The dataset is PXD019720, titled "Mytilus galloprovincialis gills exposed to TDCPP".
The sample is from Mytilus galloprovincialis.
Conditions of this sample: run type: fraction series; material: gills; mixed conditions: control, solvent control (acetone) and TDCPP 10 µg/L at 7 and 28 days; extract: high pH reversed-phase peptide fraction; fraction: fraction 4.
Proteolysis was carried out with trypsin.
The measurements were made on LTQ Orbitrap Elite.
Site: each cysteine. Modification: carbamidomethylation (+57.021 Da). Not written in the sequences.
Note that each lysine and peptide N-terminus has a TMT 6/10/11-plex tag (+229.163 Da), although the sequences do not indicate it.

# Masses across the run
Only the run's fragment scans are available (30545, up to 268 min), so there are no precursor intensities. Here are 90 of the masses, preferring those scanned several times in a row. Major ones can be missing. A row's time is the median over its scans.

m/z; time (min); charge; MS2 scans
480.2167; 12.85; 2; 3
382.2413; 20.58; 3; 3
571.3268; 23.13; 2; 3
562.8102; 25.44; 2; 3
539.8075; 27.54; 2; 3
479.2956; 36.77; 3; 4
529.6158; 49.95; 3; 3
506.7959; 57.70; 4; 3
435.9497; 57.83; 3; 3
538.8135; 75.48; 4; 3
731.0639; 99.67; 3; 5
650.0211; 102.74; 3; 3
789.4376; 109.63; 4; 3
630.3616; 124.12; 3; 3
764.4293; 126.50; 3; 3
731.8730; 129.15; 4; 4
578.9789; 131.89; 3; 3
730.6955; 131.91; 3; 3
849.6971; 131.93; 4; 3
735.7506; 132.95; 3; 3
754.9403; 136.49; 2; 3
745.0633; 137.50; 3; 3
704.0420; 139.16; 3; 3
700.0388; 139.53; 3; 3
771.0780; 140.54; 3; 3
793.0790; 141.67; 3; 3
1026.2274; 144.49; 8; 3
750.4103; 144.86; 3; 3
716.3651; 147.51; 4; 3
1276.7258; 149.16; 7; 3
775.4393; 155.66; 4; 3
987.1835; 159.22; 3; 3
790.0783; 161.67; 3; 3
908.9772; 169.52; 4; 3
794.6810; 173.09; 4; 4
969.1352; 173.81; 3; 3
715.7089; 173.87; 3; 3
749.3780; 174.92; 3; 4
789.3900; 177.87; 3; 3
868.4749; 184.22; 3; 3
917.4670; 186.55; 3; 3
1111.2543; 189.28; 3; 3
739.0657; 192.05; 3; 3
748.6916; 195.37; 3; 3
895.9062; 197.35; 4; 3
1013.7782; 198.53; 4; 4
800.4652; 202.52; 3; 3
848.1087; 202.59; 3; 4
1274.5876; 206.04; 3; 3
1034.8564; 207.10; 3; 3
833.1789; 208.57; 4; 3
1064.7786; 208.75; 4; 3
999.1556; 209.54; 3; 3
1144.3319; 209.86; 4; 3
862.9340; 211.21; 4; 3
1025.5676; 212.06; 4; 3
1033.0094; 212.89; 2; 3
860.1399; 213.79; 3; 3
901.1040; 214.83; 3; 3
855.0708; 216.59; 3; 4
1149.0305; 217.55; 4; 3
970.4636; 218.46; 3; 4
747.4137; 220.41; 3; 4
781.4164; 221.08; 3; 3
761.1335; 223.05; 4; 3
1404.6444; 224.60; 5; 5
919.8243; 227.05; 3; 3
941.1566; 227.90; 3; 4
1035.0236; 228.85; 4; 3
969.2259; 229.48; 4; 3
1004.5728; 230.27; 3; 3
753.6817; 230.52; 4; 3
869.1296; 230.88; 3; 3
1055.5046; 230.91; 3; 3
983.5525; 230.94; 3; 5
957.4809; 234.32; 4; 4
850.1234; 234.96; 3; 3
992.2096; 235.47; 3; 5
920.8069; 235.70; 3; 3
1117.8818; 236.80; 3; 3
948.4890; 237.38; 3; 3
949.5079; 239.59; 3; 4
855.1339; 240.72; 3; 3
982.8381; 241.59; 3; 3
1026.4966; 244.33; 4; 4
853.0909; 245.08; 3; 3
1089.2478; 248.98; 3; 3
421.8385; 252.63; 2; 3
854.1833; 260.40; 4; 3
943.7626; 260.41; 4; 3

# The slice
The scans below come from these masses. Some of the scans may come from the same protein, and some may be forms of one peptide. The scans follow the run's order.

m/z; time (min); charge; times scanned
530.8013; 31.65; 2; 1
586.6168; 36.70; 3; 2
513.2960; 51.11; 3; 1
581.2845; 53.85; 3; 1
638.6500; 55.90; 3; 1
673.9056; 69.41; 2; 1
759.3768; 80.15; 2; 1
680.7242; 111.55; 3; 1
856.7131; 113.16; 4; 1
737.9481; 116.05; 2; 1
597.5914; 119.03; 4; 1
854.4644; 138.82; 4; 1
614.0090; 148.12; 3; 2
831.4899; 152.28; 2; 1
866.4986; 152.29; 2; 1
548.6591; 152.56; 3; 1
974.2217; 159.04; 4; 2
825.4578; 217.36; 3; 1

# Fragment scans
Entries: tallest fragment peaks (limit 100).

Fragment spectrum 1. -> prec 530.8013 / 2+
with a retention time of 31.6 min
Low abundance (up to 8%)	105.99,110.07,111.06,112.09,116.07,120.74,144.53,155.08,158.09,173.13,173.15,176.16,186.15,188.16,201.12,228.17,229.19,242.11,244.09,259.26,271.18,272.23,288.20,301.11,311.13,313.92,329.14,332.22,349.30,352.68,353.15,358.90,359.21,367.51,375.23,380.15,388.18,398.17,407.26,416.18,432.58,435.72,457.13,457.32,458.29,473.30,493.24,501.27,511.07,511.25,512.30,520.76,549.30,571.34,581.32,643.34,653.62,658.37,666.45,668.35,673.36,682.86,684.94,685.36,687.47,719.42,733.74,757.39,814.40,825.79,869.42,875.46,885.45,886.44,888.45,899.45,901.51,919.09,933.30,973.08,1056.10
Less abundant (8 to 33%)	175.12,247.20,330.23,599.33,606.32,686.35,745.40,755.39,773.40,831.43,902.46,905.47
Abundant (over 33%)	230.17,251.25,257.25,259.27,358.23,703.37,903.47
Explained peaks:
| m/z | ion |
|---|---|
| 703.37 | y7 |
| 230.17 | cleaved tag |
| 358.23 | b1 |
| 175.12 | y1 |
| 330.23 | a1 |
| 773.40 | b6 |
| 686.35 | y7-17 |
| 606.32 | y6 |
| 745.40 | a6 |
| 599.33 | b4 |
| 755.39 | b6-18 |
| 158.09 | y1-17 |
| 668.35 | b5-18 |
| 288.20 | y2 |
| 271.18 | y2-17 |
| 685.36 | y7-18 |
| 416.18 | int. PGSSS |
| 242.11 | int. PGS |
| 549.30 | y5 |
| 571.34 | a4 |
| 512.30 | b3 |
| 329.14 | int. PGSS |
| 581.32 | b4-18 |
| 112.09 | imm. R-17 |
| 375.23 | y3 |
Ranked matches: {"QPGSSSIR": "95%"}
Protein: SCO-spondin (MGAL_10B040589, A0A8B6DPQ0)

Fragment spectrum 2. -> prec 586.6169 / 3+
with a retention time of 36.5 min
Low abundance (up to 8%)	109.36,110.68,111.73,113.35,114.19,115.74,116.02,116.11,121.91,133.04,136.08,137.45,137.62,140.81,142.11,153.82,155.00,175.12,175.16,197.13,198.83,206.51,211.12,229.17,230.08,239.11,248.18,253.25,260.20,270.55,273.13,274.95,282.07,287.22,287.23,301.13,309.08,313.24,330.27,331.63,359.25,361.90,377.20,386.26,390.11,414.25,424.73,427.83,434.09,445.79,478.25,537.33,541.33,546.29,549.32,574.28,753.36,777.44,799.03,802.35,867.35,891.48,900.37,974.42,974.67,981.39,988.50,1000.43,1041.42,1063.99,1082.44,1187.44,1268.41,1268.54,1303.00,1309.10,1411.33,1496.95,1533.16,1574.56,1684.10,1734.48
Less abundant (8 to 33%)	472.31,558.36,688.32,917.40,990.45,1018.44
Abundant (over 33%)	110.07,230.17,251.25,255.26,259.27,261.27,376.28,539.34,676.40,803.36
Explained peaks:
| m/z | ion |
|---|---|
| 539.34 | y2 |
| 110.07 | imm. H |
| 376.28 | y1 |
| 676.40 | y3 |
| 803.36 | b5-64 |
| 230.17 | cleaved tag |
| 917.40 | b6-64 |
| 1018.44 | b7-64 |
| 688.32 | b4-64 |
| 981.39 | b6 |
| 574.28 | b3-64 |
| 867.35 | b5 |
| 478.25 | b2 |
| 377.20 | b1 |
| 414.25 | b2-64 |
| 891.48 | y5 |
| 988.50 | y6-18 |
| 1082.44 | b7 |
| 136.08 | imm. Y |
| 133.04 | imm. C(cam) |
| 777.44 | y4 |
| 390.11 | int. CND |
| 359.25 | y1-17 |
Ranked matches: {"M(ox)TCNDNTHYK": "99%"}
Protein: SCO-spondin (MGAL_10B040589, A0A8B6DPQ0)

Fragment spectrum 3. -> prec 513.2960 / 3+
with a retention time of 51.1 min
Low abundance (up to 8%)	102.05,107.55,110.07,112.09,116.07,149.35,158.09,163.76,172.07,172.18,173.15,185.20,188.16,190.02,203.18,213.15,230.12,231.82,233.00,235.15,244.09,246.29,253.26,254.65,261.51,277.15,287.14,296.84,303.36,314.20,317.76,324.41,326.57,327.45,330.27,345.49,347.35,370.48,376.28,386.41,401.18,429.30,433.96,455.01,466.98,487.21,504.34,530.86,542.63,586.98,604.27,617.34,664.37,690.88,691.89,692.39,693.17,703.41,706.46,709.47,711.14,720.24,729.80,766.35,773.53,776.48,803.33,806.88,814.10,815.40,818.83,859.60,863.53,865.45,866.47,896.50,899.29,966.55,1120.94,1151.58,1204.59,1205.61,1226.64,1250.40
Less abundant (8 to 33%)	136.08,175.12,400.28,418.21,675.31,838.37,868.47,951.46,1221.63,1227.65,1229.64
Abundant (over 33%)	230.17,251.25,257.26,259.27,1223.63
Explained peaks:
| m/z | ion |
|---|---|
| 230.17 | cleaved tag |
| 838.37 | y7 |
| 175.12 | y1 |
| 951.46 | y8 |
| 675.31 | y6 |
| 136.08 | imm. Y |
| 418.21 | y3 |
| 102.05 | imm. E |
| 604.27 | y5 |
| 158.09 | y1-17 |
| 112.09 | imm. R-17 |
| 401.18 | y3-17 |
| 287.14 | y2-17 |
Ranked matches: {"KIYAGENER": "99%"}
Protein: SCO-spondin (MGAL_10B040589, A0A8B6DPQ0)

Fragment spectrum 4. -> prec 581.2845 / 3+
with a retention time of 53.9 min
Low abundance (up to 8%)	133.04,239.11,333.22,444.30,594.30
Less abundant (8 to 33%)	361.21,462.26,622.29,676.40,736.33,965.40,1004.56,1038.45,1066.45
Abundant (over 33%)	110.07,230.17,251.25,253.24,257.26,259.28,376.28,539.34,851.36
Compared with scan 2, this peptide measures about 16.00 Da lighter. Recurring here: that scan's y1, y2 and y3. Moved by the same mass: scan 2's b1 to 361.21, b2 to 462.26, b5 to 851.36, b6 to 965.40, b7 to 1066.45.
Explained peaks:
| m/z | ion |
|---|---|
| 539.34 | y2 |
| 851.36 | b5 |
| 376.28 | y1 |
| 110.07 | imm. H |
| 230.17 | cleaved tag |
| 965.40 | b6 |
| 676.40 | y3 |
| 462.26 | b2 |
| 622.29 | b3 |
| 361.21 | b1 |
| 736.33 | b4 |
| 1066.45 | b7 |
| 1038.45 | a7 |
| 333.22 | a1 |
| 594.30 | a3 |
| 133.04 | imm. C(cam) |
| 239.11 | int. TH |
Ranked matches: {"MTCNDNTHYK": "99%"}
Protein: SCO-spondin (MGAL_10B040589, A0A8B6DPQ0)

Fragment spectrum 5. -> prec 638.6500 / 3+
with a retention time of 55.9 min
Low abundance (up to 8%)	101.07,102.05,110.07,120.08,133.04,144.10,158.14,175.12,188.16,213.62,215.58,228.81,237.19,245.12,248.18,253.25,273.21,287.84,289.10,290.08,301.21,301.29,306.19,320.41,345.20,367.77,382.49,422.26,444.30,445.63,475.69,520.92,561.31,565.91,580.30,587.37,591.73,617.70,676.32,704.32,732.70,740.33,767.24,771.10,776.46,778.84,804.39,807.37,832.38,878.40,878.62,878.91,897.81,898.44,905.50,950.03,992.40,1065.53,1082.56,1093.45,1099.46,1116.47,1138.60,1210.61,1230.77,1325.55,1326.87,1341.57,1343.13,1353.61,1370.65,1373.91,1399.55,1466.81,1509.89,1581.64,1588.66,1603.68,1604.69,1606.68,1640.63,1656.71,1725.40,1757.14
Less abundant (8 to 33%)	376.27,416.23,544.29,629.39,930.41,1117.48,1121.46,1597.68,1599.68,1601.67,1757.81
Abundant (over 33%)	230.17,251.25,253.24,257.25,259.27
Explained peaks:
| m/z | ion |
|---|---|
| 230.17 | cleaved tag |
| 544.29 | b3 |
| 416.23 | b2 |
| 629.39 | y3-17 |
| 1121.46 | b7 |
| 376.27 | y1 |
| 776.46 | y4-17 |
| 832.38 | b5 |
| 704.32 | b4 |
| 133.04 | imm. C(cam) |
| 676.32 | a4 |
| 120.08 | imm. F |
| 1210.61 | y7 |
| 1353.61 | y8-17 |
| 1370.65 | y8 |
| 992.40 | b6 |
| 101.07 | imm. Q |
| 273.21 | a1 |
| 804.39 | a5 |
| 1093.45 | a7 |
| 1065.53 | y6-17 |
| 1082.56 | y6 |
| 301.21 | b1 |
| 807.37 | y10(2+) |
| 905.50 | y5-17 |
| 102.05 | imm. E |
Ranked matches: {"ADQCQCEFNRK": "99%"}
Protein: SCO-spondin (MGAL_10B040589, A0A8B6DPQ0)

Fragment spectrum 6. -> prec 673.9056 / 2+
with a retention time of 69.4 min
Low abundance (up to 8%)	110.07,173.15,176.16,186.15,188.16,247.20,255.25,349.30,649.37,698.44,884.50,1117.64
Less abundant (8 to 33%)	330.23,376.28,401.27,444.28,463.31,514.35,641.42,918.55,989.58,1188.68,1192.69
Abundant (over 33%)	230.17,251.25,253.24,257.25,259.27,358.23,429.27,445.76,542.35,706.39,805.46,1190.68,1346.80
Explained peaks:
| m/z | ion |
|---|---|
| 230.17 | cleaved tag |
| 429.27 | b2 |
| 706.39 | y5 |
| 542.35 | b3 |
| 805.46 | y6 |
| 1346.80 | prec |
| 358.23 | b1 |
| 989.58 | y8 |
| 641.42 | b4 |
| 330.23 | a1 |
| 918.55 | y7 |
| 463.31 | y2 |
| 376.28 | y1 |
| 514.35 | a3 |
| 401.27 | a2 |
| 649.37 | y4 |
| 884.50 | b7 |
| 698.44 | b5 |
Ranked matches: {"QAIVGGESK": "99%"}
Protein: SCO-spondin (MGAL_10B040589, A0A8B6DPQ0)

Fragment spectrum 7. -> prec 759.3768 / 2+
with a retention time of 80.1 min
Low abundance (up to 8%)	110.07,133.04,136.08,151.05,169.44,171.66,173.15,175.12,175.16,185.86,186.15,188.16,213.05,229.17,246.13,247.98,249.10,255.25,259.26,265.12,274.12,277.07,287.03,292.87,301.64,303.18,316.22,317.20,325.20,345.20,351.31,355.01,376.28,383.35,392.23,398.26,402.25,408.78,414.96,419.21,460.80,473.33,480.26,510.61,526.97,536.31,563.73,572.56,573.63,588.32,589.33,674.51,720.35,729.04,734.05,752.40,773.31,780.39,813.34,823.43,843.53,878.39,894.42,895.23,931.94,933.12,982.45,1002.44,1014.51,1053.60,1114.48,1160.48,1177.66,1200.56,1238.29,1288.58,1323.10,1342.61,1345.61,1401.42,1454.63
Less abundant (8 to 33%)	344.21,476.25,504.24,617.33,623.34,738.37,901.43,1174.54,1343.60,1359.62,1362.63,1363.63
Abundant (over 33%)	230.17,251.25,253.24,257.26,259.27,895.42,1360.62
Explained peaks:
| m/z | ion |
|---|---|
| 230.17 | cleaved tag |
| 895.42 | b5 |
| 504.24 | b2 |
| 623.34 | y3 |
| 901.43 | y5 |
| 617.33 | b3 |
| 344.21 | b1 |
| 738.37 | y4 |
| 1174.54 | y7 |
| 476.25 | a2 |
| 1014.51 | y6 |
| 376.28 | y1 |
| 589.33 | a3 |
| 536.31 | y2 |
| 982.45 | b6 |
| 780.39 | b4 |
| 316.22 | a1 |
| 752.40 | a4 |
| 878.39 | b5-17 |
| 136.08 | imm. Y |
| 720.35 | y4-18 |
| 133.04 | imm. C(cam) |
Ranked matches: {"NCLYDSCK": "99%"}
Protein: SCO-spondin (MGAL_10B040589, A0A8B6DPQ0)

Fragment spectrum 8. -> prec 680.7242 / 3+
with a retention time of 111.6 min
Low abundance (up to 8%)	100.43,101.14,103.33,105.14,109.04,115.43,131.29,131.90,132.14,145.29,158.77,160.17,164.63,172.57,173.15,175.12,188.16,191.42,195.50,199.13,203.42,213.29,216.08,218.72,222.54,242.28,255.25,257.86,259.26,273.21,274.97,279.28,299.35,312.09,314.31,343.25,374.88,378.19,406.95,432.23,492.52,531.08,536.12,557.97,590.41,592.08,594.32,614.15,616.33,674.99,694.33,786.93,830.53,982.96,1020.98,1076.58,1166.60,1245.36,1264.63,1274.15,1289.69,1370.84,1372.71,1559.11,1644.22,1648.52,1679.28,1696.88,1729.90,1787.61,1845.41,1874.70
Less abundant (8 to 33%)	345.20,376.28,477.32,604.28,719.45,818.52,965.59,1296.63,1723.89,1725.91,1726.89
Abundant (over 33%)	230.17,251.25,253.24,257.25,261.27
Explained peaks:
| m/z | ion |
|---|---|
| 230.17 | cleaved tag |
| 604.28 | b4 |
| 719.45 | y4 |
| 477.32 | y2 |
| 345.20 | b1 |
| 818.52 | y5 |
| 376.28 | y1 |
| 965.59 | y6 |
| 590.41 | y3 |
| 432.23 | b2 |
Ranked matches: {"DSGDNKFVEITK": "90%"}
Protein: SCO-spondin (MGAL_10B040589, A0A8B6DPQ0)

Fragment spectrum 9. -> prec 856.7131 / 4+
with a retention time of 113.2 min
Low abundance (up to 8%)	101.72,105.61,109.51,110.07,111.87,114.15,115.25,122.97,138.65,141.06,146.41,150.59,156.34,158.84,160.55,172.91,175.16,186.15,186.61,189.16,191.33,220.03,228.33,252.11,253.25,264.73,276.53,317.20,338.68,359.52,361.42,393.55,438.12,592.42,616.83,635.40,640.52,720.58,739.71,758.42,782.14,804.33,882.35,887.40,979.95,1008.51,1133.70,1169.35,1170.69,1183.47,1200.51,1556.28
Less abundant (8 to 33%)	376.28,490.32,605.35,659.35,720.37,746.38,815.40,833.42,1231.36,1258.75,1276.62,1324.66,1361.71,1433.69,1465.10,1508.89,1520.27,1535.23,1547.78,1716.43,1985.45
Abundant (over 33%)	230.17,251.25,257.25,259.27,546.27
Explained peaks:
| m/z | ion |
|---|---|
| 230.17 | cleaved tag |
| 546.27 | b3 |
| 1433.69 | b12 |
| 833.42 | b6 |
| 376.28 | y1 |
| 746.38 | b5 |
| 490.32 | y2 |
| 605.35 | y3 |
| 659.35 | b4 |
| 815.40 | b6-18 |
| 720.37 | y4 |
| 317.20 | b1 |
Ranked matches: {"SNDLSSPLSTSDKDALQEKDDNK": "90%"}
Protein: SCO-spondin (MGAL_10B040589, A0A8B6DPQ0)

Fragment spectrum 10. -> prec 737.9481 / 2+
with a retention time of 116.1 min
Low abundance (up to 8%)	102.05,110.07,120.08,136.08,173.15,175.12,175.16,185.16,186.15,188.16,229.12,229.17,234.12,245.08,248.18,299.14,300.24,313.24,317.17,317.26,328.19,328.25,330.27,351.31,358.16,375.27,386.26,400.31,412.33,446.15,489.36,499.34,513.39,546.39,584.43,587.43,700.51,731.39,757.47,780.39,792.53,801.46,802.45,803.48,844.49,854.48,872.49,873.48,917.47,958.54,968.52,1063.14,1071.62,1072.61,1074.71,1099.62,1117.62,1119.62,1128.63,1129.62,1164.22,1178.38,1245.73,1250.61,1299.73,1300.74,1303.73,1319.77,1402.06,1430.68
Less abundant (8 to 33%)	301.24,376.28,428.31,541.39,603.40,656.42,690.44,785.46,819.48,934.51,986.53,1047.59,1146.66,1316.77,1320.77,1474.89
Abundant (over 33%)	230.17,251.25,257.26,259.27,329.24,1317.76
Explained peaks:
| m/z | ion |
|---|---|
| 230.17 | cleaved tag |
| 329.24 | b1 |
| 656.42 | b4 |
| 301.24 | a1 |
| 428.31 | b2 |
| 376.28 | y1 |
| 986.53 | b7 |
| 1047.59 | y7 |
| 1146.66 | y8 |
| 819.48 | y5 |
| 934.51 | y6 |
| 690.44 | y4 |
| 785.46 | b5 |
| 1474.89 | prec |
| 541.39 | b3 |
| 603.40 | y3 |
| 1099.62 | b8 |
| 489.36 | y2 |
| 872.49 | b6 |
| 958.54 | a7 |
| 1071.62 | a8 |
| 400.31 | a2 |
| 757.47 | a5 |
| 844.49 | a6 |
| 802.45 | y5-17 |
| 854.48 | b6-18 |
| 801.46 | y5-18 |
| 917.47 | y6-17 |
| 513.39 | a3 |
| 968.52 | b7-18 |
| 358.16 | int. IDE |
| 102.05 | imm. E |
| 446.15 | int. DESN |
| 328.19 | int. VID |
Ranked matches: {"VVIDESNIK": "99%"}
Protein: SCO-spondin (MGAL_10B040589, A0A8B6DPQ0)

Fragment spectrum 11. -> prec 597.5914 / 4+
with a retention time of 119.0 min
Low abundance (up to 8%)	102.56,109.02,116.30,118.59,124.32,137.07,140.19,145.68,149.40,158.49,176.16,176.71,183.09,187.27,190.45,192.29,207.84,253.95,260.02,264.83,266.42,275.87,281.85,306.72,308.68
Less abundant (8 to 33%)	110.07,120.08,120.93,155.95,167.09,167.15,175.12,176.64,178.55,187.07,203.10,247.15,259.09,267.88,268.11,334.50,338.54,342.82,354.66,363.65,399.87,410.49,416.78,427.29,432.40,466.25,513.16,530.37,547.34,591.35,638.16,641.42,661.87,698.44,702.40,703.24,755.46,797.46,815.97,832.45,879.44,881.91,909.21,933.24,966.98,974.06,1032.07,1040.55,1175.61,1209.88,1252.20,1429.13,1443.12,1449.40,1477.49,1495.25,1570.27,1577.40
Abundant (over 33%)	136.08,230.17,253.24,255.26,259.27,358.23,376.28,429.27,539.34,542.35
Against scan 6, the neutral mass is about 1040.54 Da heavier. The peaks in common include scan 6's b1, b2, b3, b4, b5 and y1.
Explained peaks:
| m/z | ion |
|---|---|
| 542.35 | b3 |
| 429.27 | b2 |
| 230.17 | cleaved tag |
| 376.28 | y1 |
| 539.34 | y2 |
| 136.08 | imm. Y |
| 358.23 | b1 |
| 641.42 | b4 |
| 702.40 | y3 |
| 755.46 | b6 |
| 698.44 | b5 |
Ranked matches: {"QAIVGGESKVEEYYK": "99%"}
Protein: SCO-spondin (MGAL_10B040589, A0A8B6DPQ0)

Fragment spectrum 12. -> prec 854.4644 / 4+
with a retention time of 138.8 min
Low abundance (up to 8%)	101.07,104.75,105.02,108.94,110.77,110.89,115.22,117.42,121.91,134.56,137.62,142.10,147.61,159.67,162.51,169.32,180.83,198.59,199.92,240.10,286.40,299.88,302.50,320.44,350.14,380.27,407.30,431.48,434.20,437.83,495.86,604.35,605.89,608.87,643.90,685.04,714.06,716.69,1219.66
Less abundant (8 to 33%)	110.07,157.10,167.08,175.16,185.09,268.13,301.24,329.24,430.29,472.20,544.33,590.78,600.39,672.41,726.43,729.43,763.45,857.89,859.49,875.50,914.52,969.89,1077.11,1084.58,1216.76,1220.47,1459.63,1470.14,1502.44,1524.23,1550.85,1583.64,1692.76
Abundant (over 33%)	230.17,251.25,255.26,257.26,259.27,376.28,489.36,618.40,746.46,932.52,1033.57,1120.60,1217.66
Explained peaks:
| m/z | ion |
|---|---|
| 932.52 | y6 |
| 489.36 | y2 |
| 376.28 | y1 |
| 1217.66 | y9 |
| 746.46 | y4 |
| 618.40 | y3 |
| 230.17 | cleaved tag |
| 1033.57 | y7 |
| 1120.60 | y8 |
| 875.50 | y5 |
| 110.07 | imm. H |
| 729.43 | b5 |
| 430.29 | b2 |
| 672.41 | b4 |
| 157.10 | int. PS-28 |
| 329.24 | b1 |
| 726.43 | b9(2+) |
| 167.08 | int. PS-18 |
| 544.33 | int. GEK |
| 472.20 | int. PSTGE |
| 185.09 | int. PS |
| 301.24 | a1 |
| 600.39 | y3-18 |
| 101.07 | imm. Q |
Ranked matches: {"VTLEGEKVHIFDQENPSTGEQELK": "99%"}
Protein: SCO-spondin (MGAL_10B040589, A0A8B6DPQ0)

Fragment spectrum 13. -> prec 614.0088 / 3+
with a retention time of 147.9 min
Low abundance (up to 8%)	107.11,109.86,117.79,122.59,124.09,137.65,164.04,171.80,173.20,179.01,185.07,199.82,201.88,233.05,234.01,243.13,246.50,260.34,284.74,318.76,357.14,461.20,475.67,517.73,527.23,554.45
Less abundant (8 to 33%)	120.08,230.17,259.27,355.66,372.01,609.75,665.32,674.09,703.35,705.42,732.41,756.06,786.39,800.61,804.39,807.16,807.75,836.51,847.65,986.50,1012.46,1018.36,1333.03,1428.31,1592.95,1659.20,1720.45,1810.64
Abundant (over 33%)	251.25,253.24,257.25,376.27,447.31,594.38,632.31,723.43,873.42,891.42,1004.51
Explained peaks:
| m/z | ion |
|---|---|
| 873.42 | b7-18 |
| 891.42 | b7 |
| 594.38 | y3 |
| 632.31 | b4 |
| 723.43 | y4 |
| 447.31 | y2 |
| 1004.51 | b8 |
| 376.27 | y1 |
| 230.17 | cleaved tag |
| 804.39 | b6 |
| 703.35 | b5 |
| 120.08 | imm. F |
| 786.39 | b6-18 |
| 836.51 | y5 |
| 986.50 | b8-18 |
| 705.42 | y4-18 |
| 243.13 | int. IE |
Ranked matches: {"EGSEATSIIEFAK": "99%"}
Protein: SCO-spondin (MGAL_10B040589, A0A8B6DPQ0)

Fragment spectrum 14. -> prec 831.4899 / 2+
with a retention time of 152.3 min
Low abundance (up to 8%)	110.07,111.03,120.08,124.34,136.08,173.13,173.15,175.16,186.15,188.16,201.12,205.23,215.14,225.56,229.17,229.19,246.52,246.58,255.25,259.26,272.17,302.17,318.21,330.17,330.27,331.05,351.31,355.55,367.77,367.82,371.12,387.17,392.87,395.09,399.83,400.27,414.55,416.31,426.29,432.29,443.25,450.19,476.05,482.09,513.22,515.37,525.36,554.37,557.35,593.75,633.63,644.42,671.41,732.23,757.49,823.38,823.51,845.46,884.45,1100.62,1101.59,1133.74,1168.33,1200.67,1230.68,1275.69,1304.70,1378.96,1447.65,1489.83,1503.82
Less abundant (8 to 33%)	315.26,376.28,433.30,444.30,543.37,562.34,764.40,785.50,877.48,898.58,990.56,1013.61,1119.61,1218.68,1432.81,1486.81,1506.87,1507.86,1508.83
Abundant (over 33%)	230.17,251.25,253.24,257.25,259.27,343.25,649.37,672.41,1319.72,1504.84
Explained peaks:
| m/z | ion |
|---|---|
| 230.17 | cleaved tag |
| 672.41 | b4 |
| 649.37 | y4 |
| 1319.72 | y10 |
| 343.25 | b1 |
| 315.26 | a1 |
| 785.50 | b5 |
| 1013.61 | b7 |
| 1119.61 | y8 |
| 877.48 | y6 |
| 444.30 | b2 |
| 764.40 | y5 |
| 433.30 | y2 |
| 990.56 | y7 |
| 543.37 | b3 |
| 898.58 | b6 |
| 1218.68 | y9 |
| 376.28 | y1 |
| 562.34 | y3 |
| 644.42 | a4 |
| 1101.59 | y8-18 |
| 515.37 | a3 |
| 330.17 | int. TVE |
| 1200.67 | y9-18 |
| 525.36 | b3-18 |
| 426.29 | b2-18 |
| 443.25 | int. TVEL |
| 416.31 | a2 |
Ranked matches: {"ITVELLDSEGK": "99%"}
Protein: SCO-spondin (MGAL_10B040589, A0A8B6DPQ0)

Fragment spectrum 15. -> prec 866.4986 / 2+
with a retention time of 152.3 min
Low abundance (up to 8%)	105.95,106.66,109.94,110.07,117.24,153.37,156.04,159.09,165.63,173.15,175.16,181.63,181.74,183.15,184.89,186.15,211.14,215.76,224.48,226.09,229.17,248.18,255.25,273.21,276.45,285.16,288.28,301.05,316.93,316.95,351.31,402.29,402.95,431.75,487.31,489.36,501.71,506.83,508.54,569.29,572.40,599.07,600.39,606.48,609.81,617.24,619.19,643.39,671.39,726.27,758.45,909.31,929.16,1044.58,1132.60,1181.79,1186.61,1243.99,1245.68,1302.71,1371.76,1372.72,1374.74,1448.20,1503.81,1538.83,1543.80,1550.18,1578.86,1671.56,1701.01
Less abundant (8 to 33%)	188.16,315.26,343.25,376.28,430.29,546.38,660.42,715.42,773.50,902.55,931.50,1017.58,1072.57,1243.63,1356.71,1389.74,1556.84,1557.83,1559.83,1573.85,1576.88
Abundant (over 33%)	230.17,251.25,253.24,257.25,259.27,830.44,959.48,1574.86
Explained peaks:
| m/z | ion |
|---|---|
| 230.17 | cleaved tag |
| 830.44 | b6 |
| 959.48 | b7 |
| 1389.74 | y11 |
| 376.28 | y1 |
| 715.42 | b5 |
| 660.42 | y4 |
| 315.26 | a1 |
| 546.38 | y3 |
| 343.25 | b1 |
| 1243.63 | b10 |
| 1072.57 | b8 |
| 931.50 | a7 |
| 1017.58 | y7 |
| 1356.71 | b11 |
| 902.55 | y6 |
| 773.50 | y5 |
| 430.29 | b2 |
| 1186.61 | b9 |
| 1302.71 | y10 |
| 487.31 | b3 |
| 600.39 | b4 |
| 572.40 | a4 |
| 1044.58 | a8 |
| 1132.60 | y8 |
| 489.36 | y2 |
| 1372.72 | y11-17 |
| 1245.68 | y9 |
| 402.29 | a2 |
| 643.39 | y4-17 |
| 285.16 | int. ING |
Ranked matches: {"ISGLDDEINGLK": "99%"}
Protein: SCO-spondin (MGAL_10B040589, A0A8B6DPQ0)

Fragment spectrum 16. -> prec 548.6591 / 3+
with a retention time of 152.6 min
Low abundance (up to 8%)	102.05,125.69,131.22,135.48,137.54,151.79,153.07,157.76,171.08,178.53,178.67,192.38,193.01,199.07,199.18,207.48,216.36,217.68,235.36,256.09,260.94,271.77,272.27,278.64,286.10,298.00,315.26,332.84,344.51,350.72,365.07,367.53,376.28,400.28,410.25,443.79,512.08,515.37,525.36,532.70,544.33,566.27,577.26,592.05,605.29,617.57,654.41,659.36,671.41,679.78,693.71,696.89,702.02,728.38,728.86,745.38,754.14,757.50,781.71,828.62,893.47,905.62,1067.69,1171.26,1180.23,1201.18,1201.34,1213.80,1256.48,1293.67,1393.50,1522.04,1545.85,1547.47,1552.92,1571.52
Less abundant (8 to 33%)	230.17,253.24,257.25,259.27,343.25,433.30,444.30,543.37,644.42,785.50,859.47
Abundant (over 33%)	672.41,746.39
Against scan 14, the neutral mass is about 18.01 Da lighter. The peaks in common include that scan's b1, b2, b3, b4, b5, y1 and y2. Moved by the same mass: scan 14's y5 to 746.39, y6 to 859.47.
Explained peaks:
| m/z | ion |
|---|---|
| 672.41 | b4 |
| 746.39 | y5 |
| 543.37 | b3 |
| 785.50 | b5 |
| 230.17 | cleaved tag |
| 444.30 | b2 |
| 433.30 | y2 |
| 644.42 | a4 |
| 859.47 | y6 |
| 343.25 | b1 |
| 728.38 | y5-18 |
| 102.05 | imm. E |
| 515.37 | a3 |
| 544.33 | y3-18 |
| 376.28 | y1 |
| 315.26 | a1 |
| 757.50 | a5 |
| 525.36 | b3-18 |
| 199.07 | int. S(-h2o)E |
| 171.08 | int. S(-h2o)E-28 |
| 654.41 | b4-18 |
| 256.09 | int. S(-h2o)EG |
Ranked matches: {"ITVELLDS(-h2o)EGK": "70%", "ITVELLDSE(-h2o)GK": "10%", "ITVELLD(-h2o)SEGK": "10%"}
The peaks do not settle the modification site.
Protein: SCO-spondin (MGAL_10B040589, A0A8B6DPQ0)

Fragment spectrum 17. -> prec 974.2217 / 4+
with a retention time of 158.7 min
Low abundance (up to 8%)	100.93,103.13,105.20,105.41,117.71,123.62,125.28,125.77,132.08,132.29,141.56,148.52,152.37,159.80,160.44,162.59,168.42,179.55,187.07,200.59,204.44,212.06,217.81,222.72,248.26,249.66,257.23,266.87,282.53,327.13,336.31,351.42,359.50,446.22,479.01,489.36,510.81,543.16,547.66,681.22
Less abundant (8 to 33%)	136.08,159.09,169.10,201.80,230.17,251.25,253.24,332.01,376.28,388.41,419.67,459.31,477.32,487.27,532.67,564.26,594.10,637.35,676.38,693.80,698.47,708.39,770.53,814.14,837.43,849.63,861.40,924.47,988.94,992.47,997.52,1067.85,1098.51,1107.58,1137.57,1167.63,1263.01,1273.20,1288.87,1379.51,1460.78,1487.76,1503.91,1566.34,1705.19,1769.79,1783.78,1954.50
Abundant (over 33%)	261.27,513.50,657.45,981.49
Explained peaks:
| m/z | ion |
|---|---|
| 981.49 | y7 |
| 1137.57 | y9 |
| 376.28 | y1 |
| 159.09 | imm. W |
| 230.17 | cleaved tag |
| 459.31 | y2-18 |
| 637.35 | y3 |
| 477.32 | y2 |
| 708.39 | y4 |
| 924.47 | y6 |
| 837.43 | y5 |
| 487.27 | b3 |
Ranked matches: {"AEGAENIRLPQADCCALADAQSWGVGSEACTK": "90%"}
Protein: SCO-spondin (MGAL_10B040589, A0A8B6DPQ0)

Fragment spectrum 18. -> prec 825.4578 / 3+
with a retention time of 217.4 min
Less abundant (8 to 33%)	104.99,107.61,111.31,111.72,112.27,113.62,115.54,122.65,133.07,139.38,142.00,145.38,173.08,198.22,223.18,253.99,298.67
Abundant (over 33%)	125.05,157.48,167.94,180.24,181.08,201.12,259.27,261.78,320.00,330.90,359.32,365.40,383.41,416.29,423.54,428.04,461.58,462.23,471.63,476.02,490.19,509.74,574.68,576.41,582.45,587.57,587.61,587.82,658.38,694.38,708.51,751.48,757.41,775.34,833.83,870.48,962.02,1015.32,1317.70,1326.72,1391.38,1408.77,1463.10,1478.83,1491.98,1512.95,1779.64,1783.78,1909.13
Explained peaks:
| m/z | ion |
|---|---|
| 757.41 | b6 |
| 1326.72 | b11 |
| 694.38 | y4 |
| 870.48 | b7 |
Ranked matches: {"TPGSANILLDDIEVLSCAK": "40%"}
Protein: SCO-spondin (MGAL_10B040589, A0A8B6DPQ0), if the peptide is right

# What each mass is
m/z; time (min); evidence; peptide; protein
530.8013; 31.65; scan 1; QPGSSSIR; SCO-spondin (A0A8B6DPQ0)
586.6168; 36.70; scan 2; M(ox)TCNDNTHYK; SCO-spondin (A0A8B6DPQ0)
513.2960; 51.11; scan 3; KIYAGENER; SCO-spondin (A0A8B6DPQ0)
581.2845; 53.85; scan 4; MTCNDNTHYK; SCO-spondin (A0A8B6DPQ0)
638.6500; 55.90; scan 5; ADQCQCEFNRK; SCO-spondin (A0A8B6DPQ0)
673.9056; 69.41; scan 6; QAIVGGESK; SCO-spondin (A0A8B6DPQ0)
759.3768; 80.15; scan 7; NCLYDSCK; SCO-spondin (A0A8B6DPQ0)
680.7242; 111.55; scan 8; DSGDNKFVEITK; SCO-spondin (A0A8B6DPQ0)
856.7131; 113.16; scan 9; SNDLSSPLSTSDKDALQEKDDNK; SCO-spondin (A0A8B6DPQ0)
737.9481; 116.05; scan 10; VVIDESNIK; SCO-spondin (A0A8B6DPQ0)
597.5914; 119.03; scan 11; QAIVGGESKVEEYYK; SCO-spondin (A0A8B6DPQ0)
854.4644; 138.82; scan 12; VTLEGEKVHIFDQENPSTGEQELK; SCO-spondin (A0A8B6DPQ0)
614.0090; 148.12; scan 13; EGSEATSIIEFAK; SCO-spondin (A0A8B6DPQ0)
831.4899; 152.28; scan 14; ITVELLDSEGK; SCO-spondin (A0A8B6DPQ0)
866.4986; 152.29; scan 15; ISGLDDEINGLK; SCO-spondin (A0A8B6DPQ0)
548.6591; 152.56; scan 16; ITVELLDS(-h2o)EGK (site uncertain); SCO-spondin (A0A8B6DPQ0)
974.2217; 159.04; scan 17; AEGAENIRLPQADCCALADAQSWGVGSEACTK; SCO-spondin (A0A8B6DPQ0)
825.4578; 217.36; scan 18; TPGSANILLDDIEVLSCAK (only a guess); SCO-spondin (A0A8B6DPQ0), if the peptide is right

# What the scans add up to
- Scans 1, 2, 3, 4, 5, 6, 7, 8, 9, 10, 11, 12, 13, 14, 15, 16 and 17: 15 peptides of SCO-spondin (MGAL_10B040589, A0A8B6DPQ0). These scans cover residues 155-163, 176-207, 553-563, 671-694, 1019-1028, 1240-1252, 1301-1323, 1681-1692, 1987-1998, 2115-2146, 2222-2229 and 3713-3723 of its 4032 residues. Scan 18 may belong here too.